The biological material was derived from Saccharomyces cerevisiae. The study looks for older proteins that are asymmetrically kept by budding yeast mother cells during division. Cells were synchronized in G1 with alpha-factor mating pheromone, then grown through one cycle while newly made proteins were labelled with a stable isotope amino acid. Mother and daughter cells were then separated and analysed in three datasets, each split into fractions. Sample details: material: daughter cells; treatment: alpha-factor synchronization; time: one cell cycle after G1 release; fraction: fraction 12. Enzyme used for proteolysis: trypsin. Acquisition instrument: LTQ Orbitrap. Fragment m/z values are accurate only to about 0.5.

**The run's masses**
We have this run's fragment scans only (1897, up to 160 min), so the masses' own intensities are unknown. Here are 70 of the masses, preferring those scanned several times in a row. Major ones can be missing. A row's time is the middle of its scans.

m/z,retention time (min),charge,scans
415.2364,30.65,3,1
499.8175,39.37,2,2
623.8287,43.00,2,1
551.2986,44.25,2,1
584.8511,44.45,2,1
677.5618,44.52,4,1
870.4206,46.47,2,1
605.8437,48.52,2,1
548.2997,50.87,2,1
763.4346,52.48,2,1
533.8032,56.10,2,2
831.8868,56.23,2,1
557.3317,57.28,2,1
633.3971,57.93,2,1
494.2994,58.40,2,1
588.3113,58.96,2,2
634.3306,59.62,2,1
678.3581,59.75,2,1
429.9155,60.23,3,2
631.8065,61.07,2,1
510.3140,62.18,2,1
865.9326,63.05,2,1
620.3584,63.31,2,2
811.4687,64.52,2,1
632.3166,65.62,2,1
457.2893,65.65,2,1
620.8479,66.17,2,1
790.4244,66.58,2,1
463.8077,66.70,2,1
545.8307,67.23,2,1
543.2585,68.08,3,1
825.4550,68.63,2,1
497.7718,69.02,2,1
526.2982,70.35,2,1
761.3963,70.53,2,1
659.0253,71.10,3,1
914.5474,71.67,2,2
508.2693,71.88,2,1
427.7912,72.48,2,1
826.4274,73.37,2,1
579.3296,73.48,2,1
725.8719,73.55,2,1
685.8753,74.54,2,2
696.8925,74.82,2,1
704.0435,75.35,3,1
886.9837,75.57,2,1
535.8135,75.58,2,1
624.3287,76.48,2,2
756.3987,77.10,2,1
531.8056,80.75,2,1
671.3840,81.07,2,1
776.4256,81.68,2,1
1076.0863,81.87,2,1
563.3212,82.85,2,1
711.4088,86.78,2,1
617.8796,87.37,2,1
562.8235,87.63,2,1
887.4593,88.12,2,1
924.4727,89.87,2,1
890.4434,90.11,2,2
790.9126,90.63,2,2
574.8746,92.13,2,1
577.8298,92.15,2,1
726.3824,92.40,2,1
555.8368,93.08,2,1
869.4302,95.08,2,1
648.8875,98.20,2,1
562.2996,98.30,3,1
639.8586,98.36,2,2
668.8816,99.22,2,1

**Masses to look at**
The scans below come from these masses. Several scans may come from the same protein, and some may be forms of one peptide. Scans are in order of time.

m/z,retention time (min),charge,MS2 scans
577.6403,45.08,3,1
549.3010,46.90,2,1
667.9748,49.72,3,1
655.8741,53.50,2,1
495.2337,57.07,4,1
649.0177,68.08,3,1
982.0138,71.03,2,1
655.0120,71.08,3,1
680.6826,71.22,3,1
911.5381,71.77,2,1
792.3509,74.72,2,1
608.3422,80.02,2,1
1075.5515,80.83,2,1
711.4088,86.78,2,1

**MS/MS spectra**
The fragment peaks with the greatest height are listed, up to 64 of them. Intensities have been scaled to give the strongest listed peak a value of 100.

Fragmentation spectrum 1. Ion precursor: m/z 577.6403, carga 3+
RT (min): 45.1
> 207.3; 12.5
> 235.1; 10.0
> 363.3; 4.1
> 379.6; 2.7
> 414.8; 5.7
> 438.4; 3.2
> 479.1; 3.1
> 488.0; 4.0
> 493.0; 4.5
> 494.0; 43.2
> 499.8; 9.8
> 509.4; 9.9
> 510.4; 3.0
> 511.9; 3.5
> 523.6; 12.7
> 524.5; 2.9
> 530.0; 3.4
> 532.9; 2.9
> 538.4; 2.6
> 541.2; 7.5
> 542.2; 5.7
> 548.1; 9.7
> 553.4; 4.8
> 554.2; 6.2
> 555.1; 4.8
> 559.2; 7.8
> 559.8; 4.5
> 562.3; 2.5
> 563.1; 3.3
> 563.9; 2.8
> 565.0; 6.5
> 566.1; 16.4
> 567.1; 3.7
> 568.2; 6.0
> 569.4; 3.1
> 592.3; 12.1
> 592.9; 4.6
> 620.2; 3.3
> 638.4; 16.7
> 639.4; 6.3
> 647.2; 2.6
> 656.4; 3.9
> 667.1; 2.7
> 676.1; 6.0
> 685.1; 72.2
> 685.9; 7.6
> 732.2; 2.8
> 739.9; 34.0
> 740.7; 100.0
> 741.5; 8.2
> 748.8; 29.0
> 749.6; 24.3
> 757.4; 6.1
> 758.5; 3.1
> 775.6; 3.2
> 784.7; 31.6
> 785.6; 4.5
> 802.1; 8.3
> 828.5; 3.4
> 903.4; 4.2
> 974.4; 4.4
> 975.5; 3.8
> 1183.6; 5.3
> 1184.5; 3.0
Sequence: KSFNSSPILHEESKK
Match probability: 0.95
Interpreted peaks: {"757.4": "y6", "685.1": "y12++", "802.1": "y14++", "363.3": "b3", "974.4": "b9", "488.0": "b9++"}

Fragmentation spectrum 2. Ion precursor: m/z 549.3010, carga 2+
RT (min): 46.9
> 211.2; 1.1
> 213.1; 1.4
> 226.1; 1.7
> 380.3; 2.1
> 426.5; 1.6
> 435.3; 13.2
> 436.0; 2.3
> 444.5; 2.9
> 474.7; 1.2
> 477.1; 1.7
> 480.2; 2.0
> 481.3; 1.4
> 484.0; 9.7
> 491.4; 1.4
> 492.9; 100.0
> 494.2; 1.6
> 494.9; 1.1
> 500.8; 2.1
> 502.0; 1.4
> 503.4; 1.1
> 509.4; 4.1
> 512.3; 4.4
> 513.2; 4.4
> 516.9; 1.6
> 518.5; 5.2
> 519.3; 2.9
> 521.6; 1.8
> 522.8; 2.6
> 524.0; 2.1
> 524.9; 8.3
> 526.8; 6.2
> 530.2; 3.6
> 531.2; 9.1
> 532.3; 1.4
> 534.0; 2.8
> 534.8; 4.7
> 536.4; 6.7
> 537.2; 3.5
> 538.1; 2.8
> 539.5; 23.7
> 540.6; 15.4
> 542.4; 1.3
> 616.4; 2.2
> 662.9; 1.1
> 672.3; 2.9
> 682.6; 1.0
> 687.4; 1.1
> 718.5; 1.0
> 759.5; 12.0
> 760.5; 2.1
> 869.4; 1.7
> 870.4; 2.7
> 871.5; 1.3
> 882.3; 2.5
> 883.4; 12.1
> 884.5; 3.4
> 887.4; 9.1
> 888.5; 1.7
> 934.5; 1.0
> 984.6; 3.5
Sequence: IPQSYENLK[+6.0201]
Match probability: 0.99
Interpreted peaks: {"380.3": "y3", "509.4": "y4", "672.3": "y5", "759.5": "y6", "887.4": "y7", "444.5": "y7++", "984.6": "y8", "492.9": "y8++", "870.4": "y7-NH3", "435.3": "y7-H2O++", "484.0": "y8-H2O++", "760.5": "y6 iso1", "871.5": "y7-NH3 iso1", "888.5": "y7 iso1"}

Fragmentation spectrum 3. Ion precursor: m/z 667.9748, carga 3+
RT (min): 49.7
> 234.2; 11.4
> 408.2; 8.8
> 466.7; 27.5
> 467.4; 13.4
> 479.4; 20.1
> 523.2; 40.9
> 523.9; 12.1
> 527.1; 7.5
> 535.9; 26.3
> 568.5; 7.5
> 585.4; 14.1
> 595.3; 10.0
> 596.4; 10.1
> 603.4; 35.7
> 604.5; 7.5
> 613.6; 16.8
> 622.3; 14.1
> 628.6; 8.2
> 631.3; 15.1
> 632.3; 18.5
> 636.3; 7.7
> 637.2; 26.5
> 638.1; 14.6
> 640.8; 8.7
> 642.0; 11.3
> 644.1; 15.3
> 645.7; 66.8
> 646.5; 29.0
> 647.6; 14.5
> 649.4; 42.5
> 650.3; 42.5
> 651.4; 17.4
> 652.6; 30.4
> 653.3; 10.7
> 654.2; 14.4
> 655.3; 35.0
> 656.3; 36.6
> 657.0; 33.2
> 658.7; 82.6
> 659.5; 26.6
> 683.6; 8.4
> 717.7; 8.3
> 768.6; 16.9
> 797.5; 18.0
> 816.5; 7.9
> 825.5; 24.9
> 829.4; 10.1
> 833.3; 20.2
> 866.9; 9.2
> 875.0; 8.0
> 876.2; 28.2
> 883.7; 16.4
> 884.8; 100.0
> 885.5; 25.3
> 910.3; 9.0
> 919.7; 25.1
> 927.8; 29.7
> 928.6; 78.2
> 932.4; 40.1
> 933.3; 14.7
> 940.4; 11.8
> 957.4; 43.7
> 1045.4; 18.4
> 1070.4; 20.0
Sequence: HC[+57.0215]PSSTYVIC[+57.0215]NDTNLSK[+6.0201]
Match probability: 0.99
Interpreted peaks: {"467.4": "y4", "234.2": "y4++", "568.5": "y5", "797.5": "y7", "957.4": "y8", "479.4": "y8++", "1070.4": "y9", "535.9": "y9++", "585.4": "y10++", "833.3": "b7", "932.4": "b8", "466.7": "b8++", "1045.4": "b9", "523.2": "b9++", "603.4": "b10++", "768.6": "b13++", "825.5": "b14++", "816.5": "b14-H2O++", "717.7": "y12++ or b12++", "933.3": "b8 iso1"}

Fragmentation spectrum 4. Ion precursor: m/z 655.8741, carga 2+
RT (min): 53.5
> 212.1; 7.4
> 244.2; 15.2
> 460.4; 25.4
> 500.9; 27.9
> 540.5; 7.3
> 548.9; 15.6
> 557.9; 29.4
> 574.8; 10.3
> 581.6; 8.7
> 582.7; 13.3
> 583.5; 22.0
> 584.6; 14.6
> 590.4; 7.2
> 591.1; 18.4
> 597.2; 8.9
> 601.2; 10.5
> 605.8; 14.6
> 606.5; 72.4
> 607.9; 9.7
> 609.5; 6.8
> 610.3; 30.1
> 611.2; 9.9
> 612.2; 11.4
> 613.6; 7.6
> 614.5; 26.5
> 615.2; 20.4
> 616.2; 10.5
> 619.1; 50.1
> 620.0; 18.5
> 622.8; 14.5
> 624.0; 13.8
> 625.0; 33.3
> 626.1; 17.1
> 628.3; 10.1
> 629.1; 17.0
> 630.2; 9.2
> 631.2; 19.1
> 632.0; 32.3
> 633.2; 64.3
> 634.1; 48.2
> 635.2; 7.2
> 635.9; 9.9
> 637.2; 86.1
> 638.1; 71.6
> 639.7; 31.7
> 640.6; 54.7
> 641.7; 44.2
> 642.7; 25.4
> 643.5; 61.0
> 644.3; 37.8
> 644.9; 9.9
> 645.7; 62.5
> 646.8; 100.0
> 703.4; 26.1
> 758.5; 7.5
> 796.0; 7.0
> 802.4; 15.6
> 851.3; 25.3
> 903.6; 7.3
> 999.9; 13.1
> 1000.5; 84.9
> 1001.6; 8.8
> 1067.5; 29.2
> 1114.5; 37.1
Sequence: VPNPTVNEPLPK[+6.0201]
Match probability: 0.99
Interpreted peaks: {"460.4": "y4", "703.4": "y6", "802.4": "y7", "903.6": "y8", "1000.5": "y9", "500.9": "y9++", "1114.5": "y10", "557.9": "y10++", "606.5": "y11++", "851.3": "b8", "590.4": "b6-H2O", "646.8": "precursor-H2O++", "1001.6": "y9 iso1"}

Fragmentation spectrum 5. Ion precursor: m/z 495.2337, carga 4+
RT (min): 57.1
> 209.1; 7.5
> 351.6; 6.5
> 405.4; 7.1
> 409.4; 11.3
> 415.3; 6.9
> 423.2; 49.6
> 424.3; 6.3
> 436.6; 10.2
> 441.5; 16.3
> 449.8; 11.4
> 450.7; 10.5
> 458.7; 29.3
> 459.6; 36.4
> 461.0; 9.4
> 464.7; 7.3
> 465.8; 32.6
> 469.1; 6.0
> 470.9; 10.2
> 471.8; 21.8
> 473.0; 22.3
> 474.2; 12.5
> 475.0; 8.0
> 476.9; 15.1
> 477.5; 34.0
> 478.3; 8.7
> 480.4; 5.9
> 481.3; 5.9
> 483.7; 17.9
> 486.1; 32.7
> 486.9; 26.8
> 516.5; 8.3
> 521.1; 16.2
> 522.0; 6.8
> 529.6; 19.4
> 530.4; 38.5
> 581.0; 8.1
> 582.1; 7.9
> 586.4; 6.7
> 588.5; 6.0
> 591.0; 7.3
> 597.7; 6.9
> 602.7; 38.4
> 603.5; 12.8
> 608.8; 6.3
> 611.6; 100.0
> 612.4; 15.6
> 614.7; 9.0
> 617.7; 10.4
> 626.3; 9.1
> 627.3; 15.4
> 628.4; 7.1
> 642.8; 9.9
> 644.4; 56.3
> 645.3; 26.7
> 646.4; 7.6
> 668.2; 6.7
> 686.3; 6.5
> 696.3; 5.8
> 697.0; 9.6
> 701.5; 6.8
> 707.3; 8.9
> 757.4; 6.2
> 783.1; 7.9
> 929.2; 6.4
Sequence: HASYKDDLQYINDMHK
Match probability: 0.99
Interpreted peaks: {"415.3": "y3", "530.4": "y4", "644.4": "y5", "757.4": "y6", "461.0": "y7++", "696.3": "y11++", "614.7": "y15+++", "209.1": "b2", "409.4": "b7++", "465.8": "b8++", "668.2": "b11++", "627.3": "y5-NH3", "602.7": "b10-H2O++", "611.6": "b10++ or b15+++", "628.4": "y5-NH3 iso1", "645.3": "y5 iso1"}

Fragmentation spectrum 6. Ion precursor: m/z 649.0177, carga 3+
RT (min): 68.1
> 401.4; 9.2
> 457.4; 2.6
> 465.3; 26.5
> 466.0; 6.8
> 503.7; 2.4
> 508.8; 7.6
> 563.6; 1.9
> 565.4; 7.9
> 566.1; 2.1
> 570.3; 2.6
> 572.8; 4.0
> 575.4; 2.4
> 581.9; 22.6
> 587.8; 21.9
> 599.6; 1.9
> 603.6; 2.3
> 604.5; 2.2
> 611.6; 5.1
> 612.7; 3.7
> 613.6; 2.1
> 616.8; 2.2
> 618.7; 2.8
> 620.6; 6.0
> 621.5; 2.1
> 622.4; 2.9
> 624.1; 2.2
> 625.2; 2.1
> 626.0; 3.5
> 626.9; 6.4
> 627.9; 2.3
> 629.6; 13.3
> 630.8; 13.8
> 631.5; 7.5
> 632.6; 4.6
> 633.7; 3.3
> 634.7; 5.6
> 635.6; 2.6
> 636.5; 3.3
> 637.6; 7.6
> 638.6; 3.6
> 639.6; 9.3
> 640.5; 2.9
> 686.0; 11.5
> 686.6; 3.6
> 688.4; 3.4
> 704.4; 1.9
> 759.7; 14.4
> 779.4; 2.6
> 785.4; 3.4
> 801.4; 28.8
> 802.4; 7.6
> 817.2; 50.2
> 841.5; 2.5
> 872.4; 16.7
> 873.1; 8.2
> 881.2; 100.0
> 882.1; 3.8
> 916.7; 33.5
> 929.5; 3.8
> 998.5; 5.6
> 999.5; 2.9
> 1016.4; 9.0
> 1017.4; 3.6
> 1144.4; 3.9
Sequence: IAQDFLQLSKPNVSQEK
Match probability: 0.99
Interpreted peaks: {"704.4": "y6", "801.4": "y7", "401.4": "y7++", "565.4": "y10++", "629.6": "y11++", "686.0": "y12++", "759.7": "y13++", "817.2": "y14++", "881.2": "y15++", "587.8": "y15+++", "916.7": "y16++", "688.4": "b6", "1144.4": "b10", "572.8": "b10++", "465.3": "y8++ or b8++", "872.4": "y15-NH3++ or y15-H2O++", "1016.4": "y9 or b9", "802.4": "y7 iso1"}

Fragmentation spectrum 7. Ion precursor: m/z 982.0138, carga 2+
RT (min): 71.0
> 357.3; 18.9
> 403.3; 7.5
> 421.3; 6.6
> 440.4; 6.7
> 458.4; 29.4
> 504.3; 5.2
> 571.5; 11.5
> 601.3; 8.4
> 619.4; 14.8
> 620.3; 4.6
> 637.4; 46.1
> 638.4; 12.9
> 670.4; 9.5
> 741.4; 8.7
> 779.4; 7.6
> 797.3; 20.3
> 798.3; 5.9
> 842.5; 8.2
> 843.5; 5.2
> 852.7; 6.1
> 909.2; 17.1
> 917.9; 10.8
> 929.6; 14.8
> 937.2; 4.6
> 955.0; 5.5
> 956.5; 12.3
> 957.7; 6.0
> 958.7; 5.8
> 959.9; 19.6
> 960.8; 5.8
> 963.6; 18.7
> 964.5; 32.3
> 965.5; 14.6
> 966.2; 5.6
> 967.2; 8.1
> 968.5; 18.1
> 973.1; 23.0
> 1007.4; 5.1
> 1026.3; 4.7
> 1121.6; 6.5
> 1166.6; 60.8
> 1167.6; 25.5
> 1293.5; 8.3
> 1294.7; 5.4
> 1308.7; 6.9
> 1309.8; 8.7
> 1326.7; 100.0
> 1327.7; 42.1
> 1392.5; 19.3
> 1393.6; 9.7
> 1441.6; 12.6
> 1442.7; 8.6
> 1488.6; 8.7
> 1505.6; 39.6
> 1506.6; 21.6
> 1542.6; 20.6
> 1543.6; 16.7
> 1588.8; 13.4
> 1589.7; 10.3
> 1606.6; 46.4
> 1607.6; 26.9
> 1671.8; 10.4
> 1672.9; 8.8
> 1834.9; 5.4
Sequence: KYETDC[+57.0215]PLNTAVITPLK
Match probability: 0.99
Interpreted peaks: {"357.3": "y3", "458.4": "y4", "571.5": "y5", "670.4": "y6", "741.4": "y7", "842.5": "y8", "956.5": "y9", "1166.6": "y11", "1326.7": "y12", "1441.6": "y13", "1542.6": "y14", "1671.8": "y15", "1834.9": "y16", "917.9": "y16++", "421.3": "b3", "637.4": "b5", "797.3": "b6", "1007.4": "b8", "1121.6": "b9", "1293.5": "b11", "1392.5": "b12", "1505.6": "b13", "1606.6": "b14", "1308.7": "y12-H2O", "1309.8": "y12-NH3", "403.3": "b3-H2O", "619.4": "b5-H2O", "779.4": "b6-H2O", "1488.6": "b13-NH3", "1588.8": "b14-H2O", "973.1": "precursor-H2O++", "638.4": "b5 iso1", "798.3": "b6 iso1", "843.5": "y8 iso1", "957.7": "y9 iso1", "1167.6": "y11 iso1", "1327.7": "y12 iso1", "1393.6": "b12 iso1", "1442.7": "y13 iso1", "1506.6": "b13 iso1", "1543.6": "y14 iso1", "1607.6": "b14 iso1", "1672.9": "y15 iso1"}

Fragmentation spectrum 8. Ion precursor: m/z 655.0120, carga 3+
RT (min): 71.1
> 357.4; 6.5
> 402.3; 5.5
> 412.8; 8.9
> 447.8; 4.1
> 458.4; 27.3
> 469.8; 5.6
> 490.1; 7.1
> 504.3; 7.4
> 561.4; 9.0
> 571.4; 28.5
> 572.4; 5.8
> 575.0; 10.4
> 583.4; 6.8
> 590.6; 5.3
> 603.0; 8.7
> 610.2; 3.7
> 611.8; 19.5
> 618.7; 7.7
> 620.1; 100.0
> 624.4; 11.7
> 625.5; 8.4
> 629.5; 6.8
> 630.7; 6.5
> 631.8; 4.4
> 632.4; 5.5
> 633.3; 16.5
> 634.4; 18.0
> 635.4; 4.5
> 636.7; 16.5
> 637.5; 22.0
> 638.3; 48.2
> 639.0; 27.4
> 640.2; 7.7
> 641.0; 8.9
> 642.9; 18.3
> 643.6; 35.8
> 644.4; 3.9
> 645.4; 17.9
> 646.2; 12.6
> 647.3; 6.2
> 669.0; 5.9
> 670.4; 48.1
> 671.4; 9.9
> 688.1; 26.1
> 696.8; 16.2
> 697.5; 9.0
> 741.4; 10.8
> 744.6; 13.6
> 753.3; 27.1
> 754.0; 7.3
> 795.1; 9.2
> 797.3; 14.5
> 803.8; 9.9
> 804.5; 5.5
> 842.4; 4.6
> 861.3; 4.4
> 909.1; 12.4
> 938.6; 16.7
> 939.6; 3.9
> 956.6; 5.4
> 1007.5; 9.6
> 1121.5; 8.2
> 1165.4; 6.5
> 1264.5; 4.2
The same neutral mass as scan 7, in a different charge state and at about the same time. The peaks in common include scan 7's b9, y3, y4, y5, y6, y7, y8 and y9.
Sequence: KYETDC[+57.0215]PLNTAVITPLK
Match probability: 0.99
Interpreted peaks: {"357.4": "y3", "458.4": "y4", "571.4": "y5", "670.4": "y6", "741.4": "y7", "842.4": "y8", "956.6": "y9", "797.3": "b6", "447.8": "b7++", "1007.5": "b8", "1121.5": "b9", "561.4": "b9++", "611.8": "b10++", "696.8": "b12++", "753.3": "b13++", "803.8": "b14++", "412.8": "y8-H2O++", "575.0": "y11-H2O++", "620.1": "b5-NH3", "603.0": "b10-H2O++", "638.3": "b11-H2O++", "688.1": "b12-H2O++", "744.6": "b13-H2O++", "795.1": "b14-H2O++", "909.1": "b16++ or y16-H2O++", "572.4": "y5 iso1", "671.4": "y6 iso1"}

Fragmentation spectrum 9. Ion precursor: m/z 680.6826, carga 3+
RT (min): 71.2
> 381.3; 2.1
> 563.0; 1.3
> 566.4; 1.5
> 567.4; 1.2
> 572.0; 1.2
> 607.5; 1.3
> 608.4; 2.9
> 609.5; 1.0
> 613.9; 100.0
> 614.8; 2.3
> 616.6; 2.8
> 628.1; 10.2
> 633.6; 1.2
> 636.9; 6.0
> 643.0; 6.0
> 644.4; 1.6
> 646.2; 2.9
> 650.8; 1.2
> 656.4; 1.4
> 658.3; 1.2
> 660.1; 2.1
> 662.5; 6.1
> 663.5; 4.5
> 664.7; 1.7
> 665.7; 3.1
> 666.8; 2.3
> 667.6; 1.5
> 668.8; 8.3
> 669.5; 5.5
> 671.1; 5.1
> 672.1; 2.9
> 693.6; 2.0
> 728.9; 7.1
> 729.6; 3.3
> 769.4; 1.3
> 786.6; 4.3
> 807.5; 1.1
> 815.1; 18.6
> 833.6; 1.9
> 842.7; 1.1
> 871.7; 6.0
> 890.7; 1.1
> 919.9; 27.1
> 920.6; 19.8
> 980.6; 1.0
Sequence: NSPLGDAMPHNVHLAELPK
Match probability: 0.99
Interpreted peaks: {"628.1": "y11++", "693.6": "y12++", "728.9": "y13++", "815.1": "y15++", "871.7": "y16++", "919.9": "y17++", "613.9": "y17+++"}

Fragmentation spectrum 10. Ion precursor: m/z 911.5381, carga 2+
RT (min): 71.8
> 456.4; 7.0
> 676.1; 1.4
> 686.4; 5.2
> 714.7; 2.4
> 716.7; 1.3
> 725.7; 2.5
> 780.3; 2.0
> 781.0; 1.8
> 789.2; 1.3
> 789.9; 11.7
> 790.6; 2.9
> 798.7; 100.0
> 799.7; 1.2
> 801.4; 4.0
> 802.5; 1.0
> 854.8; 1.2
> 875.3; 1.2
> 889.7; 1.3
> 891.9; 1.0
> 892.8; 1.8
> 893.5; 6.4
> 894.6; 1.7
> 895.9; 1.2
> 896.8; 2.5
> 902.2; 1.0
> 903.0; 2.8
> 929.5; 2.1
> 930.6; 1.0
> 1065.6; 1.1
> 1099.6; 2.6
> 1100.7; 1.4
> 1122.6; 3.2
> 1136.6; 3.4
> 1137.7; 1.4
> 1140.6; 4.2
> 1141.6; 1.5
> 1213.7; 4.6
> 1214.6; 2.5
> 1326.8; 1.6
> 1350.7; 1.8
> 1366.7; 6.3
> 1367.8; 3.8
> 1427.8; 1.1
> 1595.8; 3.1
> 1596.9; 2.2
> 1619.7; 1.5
Sequence: IIPATINGLKDTEPIVK
Match probability: 0.99
Interpreted peaks: {"686.4": "y6", "801.4": "y7", "929.5": "y8", "1099.6": "y10", "1213.7": "y11", "714.7": "y13++", "1595.8": "y15", "798.7": "y15++", "893.5": "b9", "1136.6": "b11", "1366.7": "b13", "789.9": "y15-H2O++ or y15-NH3++", "802.5": "y7 iso1", "894.6": "b9 iso1", "930.6": "y8 iso1", "1100.7": "y10 iso1", "1137.7": "b11 iso1", "1214.6": "y11 iso1", "1367.8": "b13 iso1", "1596.9": "y15 iso1"}

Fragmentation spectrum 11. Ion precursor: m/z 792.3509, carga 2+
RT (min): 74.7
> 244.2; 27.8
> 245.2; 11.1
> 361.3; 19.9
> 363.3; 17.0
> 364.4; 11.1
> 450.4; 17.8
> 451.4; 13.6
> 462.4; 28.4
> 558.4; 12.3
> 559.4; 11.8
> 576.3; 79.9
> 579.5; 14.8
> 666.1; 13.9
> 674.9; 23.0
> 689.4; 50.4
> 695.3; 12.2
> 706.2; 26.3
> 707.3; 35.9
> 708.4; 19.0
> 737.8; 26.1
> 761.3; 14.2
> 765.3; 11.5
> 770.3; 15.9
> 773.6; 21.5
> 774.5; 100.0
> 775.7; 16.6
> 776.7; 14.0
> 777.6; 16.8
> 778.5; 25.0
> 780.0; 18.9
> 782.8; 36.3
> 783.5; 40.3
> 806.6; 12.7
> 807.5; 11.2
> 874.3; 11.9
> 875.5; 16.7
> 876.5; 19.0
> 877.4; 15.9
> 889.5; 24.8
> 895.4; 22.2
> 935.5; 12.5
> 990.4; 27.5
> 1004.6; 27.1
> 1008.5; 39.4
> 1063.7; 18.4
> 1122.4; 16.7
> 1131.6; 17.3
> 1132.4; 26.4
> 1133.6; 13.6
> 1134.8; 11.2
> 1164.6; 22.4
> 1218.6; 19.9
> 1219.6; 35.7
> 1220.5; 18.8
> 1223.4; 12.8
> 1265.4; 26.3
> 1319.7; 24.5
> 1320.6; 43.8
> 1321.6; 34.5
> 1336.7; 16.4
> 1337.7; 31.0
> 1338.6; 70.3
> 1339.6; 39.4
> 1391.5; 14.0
Sequence: GC[+57.0215]TTC[+57.0215]DSLLNTWR
Match probability: 0.99
Interpreted peaks: {"361.3": "y2", "462.4": "y3", "576.3": "y4", "689.4": "y5", "889.5": "y7", "1004.6": "y8", "1164.6": "y9", "695.3": "b6", "895.4": "b8", "1008.5": "b9", "1122.4": "b10", "990.4": "b9-H2O", "783.5": "precursor-H2O++"}

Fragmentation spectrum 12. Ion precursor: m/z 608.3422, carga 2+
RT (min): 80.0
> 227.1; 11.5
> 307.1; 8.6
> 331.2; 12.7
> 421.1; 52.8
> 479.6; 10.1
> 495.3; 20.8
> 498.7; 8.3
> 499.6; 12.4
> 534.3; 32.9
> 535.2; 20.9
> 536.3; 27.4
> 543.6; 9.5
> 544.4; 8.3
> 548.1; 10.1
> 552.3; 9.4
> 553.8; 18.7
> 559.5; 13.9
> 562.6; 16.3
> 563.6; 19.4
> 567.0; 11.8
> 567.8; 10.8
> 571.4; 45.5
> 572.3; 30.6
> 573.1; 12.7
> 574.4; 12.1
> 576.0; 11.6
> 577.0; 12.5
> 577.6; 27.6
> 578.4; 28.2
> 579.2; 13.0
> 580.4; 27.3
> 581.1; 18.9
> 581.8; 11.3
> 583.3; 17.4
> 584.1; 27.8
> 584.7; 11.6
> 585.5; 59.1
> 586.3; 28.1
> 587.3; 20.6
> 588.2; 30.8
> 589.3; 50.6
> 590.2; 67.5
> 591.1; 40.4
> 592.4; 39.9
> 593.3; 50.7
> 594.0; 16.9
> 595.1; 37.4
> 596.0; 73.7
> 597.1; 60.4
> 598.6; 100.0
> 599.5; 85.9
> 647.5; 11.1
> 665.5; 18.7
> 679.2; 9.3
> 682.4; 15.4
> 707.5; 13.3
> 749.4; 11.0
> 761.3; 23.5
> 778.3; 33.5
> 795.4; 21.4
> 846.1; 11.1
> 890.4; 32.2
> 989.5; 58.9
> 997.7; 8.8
Sequence: LLVENLINC[+57.0215]K
Match probability: 0.99
Interpreted peaks: {"307.1": "y2", "421.1": "y3", "534.3": "y4", "647.5": "y5", "761.3": "y6", "890.4": "y7", "989.5": "y8", "495.3": "y8++", "227.1": "b2", "682.4": "b6", "795.4": "b7"}

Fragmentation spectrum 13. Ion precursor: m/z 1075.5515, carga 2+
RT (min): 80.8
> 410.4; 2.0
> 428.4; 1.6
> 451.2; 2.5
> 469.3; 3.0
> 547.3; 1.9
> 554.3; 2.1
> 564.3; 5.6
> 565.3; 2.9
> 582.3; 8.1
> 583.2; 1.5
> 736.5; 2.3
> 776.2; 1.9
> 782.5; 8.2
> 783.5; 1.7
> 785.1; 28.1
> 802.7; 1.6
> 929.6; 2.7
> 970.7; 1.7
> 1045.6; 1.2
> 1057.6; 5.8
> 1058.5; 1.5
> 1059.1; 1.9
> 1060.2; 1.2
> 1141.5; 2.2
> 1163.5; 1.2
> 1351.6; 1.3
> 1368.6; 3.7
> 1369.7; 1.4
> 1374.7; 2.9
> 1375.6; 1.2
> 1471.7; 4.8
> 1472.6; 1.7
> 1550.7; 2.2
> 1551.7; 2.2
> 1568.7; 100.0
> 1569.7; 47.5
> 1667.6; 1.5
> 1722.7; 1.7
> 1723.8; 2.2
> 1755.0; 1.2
Sequence: IPGQSVPPPNSFFPQEPSPK
Match probability: 0.99
Interpreted peaks: {"782.5": "y7", "929.6": "y8", "1374.7": "y12", "1471.7": "y13", "736.5": "y13++", "1568.7": "y14", "785.1": "y14++", "582.3": "b6", "1368.6": "b13", "1550.7": "y14-H2O", "564.3": "b6-H2O", "1057.6": "b11-NH3", "554.3": "a6", "583.2": "b6 iso1", "783.5": "y7 iso1", "1369.7": "b13 iso1", "1375.6": "y12 iso1", "1472.6": "y13 iso1", "1569.7": "y14 iso1"}

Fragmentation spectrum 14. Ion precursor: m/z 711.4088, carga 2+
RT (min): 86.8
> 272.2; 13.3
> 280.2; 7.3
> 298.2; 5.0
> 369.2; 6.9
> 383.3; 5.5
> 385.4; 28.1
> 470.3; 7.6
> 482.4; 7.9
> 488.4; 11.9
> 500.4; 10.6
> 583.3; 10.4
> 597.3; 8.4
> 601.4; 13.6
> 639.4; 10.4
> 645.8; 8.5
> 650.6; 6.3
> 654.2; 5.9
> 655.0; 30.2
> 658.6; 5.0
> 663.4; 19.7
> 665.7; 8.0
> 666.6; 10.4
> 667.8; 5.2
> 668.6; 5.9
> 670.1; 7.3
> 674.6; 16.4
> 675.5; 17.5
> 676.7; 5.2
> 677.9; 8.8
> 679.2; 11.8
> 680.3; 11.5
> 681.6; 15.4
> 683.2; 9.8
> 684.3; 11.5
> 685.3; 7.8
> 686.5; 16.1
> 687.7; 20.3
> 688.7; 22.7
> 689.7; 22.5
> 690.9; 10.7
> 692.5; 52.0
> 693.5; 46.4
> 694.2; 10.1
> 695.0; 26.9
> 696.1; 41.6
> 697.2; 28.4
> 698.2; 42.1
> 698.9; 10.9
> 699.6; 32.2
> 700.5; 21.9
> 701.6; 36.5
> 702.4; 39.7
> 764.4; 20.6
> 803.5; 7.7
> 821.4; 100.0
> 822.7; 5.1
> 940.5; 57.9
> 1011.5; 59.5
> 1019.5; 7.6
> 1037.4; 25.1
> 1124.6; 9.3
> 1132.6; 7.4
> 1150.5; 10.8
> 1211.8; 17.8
Sequence: IPSIALGTYDIPR[+6.0201]
Match probability: 0.95
Interpreted peaks: {"940.5": "y8", "1011.5": "y9", "1124.6": "y10", "1211.8": "y11", "655.0": "y12++", "298.2": "b3", "482.4": "b5", "280.2": "b3-H2O", "383.3": "a4", "702.4": "precursor-H2O++"}

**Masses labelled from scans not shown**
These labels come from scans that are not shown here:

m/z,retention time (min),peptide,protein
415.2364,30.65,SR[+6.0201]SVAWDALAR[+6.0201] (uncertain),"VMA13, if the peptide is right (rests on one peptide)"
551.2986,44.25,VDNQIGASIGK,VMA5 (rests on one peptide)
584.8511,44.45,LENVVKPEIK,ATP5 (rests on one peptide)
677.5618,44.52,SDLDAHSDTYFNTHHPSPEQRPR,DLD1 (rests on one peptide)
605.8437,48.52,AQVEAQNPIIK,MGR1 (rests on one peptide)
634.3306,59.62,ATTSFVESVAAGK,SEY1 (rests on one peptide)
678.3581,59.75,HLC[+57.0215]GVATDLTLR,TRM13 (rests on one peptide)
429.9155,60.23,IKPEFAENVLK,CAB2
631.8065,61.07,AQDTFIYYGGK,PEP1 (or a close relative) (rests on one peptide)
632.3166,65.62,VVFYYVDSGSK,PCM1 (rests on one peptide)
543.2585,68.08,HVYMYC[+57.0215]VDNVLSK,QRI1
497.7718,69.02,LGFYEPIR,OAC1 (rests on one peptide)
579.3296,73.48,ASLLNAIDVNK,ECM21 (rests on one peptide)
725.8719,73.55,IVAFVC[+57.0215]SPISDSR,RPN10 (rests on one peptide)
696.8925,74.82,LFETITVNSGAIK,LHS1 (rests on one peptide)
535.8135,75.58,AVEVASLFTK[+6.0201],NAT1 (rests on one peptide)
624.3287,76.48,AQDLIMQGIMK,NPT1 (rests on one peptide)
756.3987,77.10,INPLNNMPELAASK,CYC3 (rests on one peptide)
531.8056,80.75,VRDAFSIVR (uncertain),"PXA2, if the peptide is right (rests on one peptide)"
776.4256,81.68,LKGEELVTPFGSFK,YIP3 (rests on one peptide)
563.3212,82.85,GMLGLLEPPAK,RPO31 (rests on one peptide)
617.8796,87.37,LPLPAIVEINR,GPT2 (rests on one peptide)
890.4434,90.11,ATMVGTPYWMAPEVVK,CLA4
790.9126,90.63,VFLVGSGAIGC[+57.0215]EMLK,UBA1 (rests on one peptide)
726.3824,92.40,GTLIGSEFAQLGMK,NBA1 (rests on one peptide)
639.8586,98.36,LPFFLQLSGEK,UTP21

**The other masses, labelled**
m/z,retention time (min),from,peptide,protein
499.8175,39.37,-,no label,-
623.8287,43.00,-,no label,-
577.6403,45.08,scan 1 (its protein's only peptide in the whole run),KSFNSSPILHEESKK,EXO1 (rests on one peptide)
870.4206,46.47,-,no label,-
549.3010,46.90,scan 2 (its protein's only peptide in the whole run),IPQSYENLK[+6.0201],HRI1 (rests on one peptide)
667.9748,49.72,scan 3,HC[+57.0215]PSSTYVIC[+57.0215]NDTNLSK[+6.0201],ARO1
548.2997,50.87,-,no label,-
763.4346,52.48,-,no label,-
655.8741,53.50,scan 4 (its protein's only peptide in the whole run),VPNPTVNEPLPK[+6.0201],UBX5 (rests on one peptide)
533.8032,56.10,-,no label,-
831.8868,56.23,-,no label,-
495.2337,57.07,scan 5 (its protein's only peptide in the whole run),HASYKDDLQYINDMHK,GGA1 (rests on one peptide)
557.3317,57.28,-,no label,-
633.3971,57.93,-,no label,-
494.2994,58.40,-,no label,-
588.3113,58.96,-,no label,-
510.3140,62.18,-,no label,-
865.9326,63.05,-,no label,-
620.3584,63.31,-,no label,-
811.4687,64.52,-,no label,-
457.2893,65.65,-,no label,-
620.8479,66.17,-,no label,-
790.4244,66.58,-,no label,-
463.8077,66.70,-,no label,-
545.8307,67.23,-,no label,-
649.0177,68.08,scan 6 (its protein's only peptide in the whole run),IAQDFLQLSKPNVSQEK,VAM7 (rests on one peptide)
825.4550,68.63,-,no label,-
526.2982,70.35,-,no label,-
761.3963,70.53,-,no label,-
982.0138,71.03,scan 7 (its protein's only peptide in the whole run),KYETDC[+57.0215]PLNTAVITPLK,TIF34 (rests on one peptide)
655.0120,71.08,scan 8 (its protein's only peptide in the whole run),KYETDC[+57.0215]PLNTAVITPLK,TIF34 (rests on one peptide)
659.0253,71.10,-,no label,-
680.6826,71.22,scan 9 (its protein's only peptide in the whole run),NSPLGDAMPHNVHLAELPK,NET1 (rests on one peptide)
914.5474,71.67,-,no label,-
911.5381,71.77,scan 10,IIPATINGLKDTEPIVK,KAP123
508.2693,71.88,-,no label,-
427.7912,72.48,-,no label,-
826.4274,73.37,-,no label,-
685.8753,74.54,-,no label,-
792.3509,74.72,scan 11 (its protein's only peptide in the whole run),GC[+57.0215]TTC[+57.0215]DSLLNTWR,ISC1 (rests on one peptide)
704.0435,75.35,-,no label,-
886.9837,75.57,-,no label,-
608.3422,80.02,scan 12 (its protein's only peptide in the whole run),LLVENLINC[+57.0215]K,ABZ2 (rests on one peptide)
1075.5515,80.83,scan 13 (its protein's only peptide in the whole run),IPGQSVPPPNSFFPQEPSPK,FPK1 (rests on one peptide)
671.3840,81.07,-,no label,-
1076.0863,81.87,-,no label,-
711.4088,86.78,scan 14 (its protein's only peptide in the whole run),IPSIALGTYDIPR[+6.0201],YJR096W (rests on one peptide)
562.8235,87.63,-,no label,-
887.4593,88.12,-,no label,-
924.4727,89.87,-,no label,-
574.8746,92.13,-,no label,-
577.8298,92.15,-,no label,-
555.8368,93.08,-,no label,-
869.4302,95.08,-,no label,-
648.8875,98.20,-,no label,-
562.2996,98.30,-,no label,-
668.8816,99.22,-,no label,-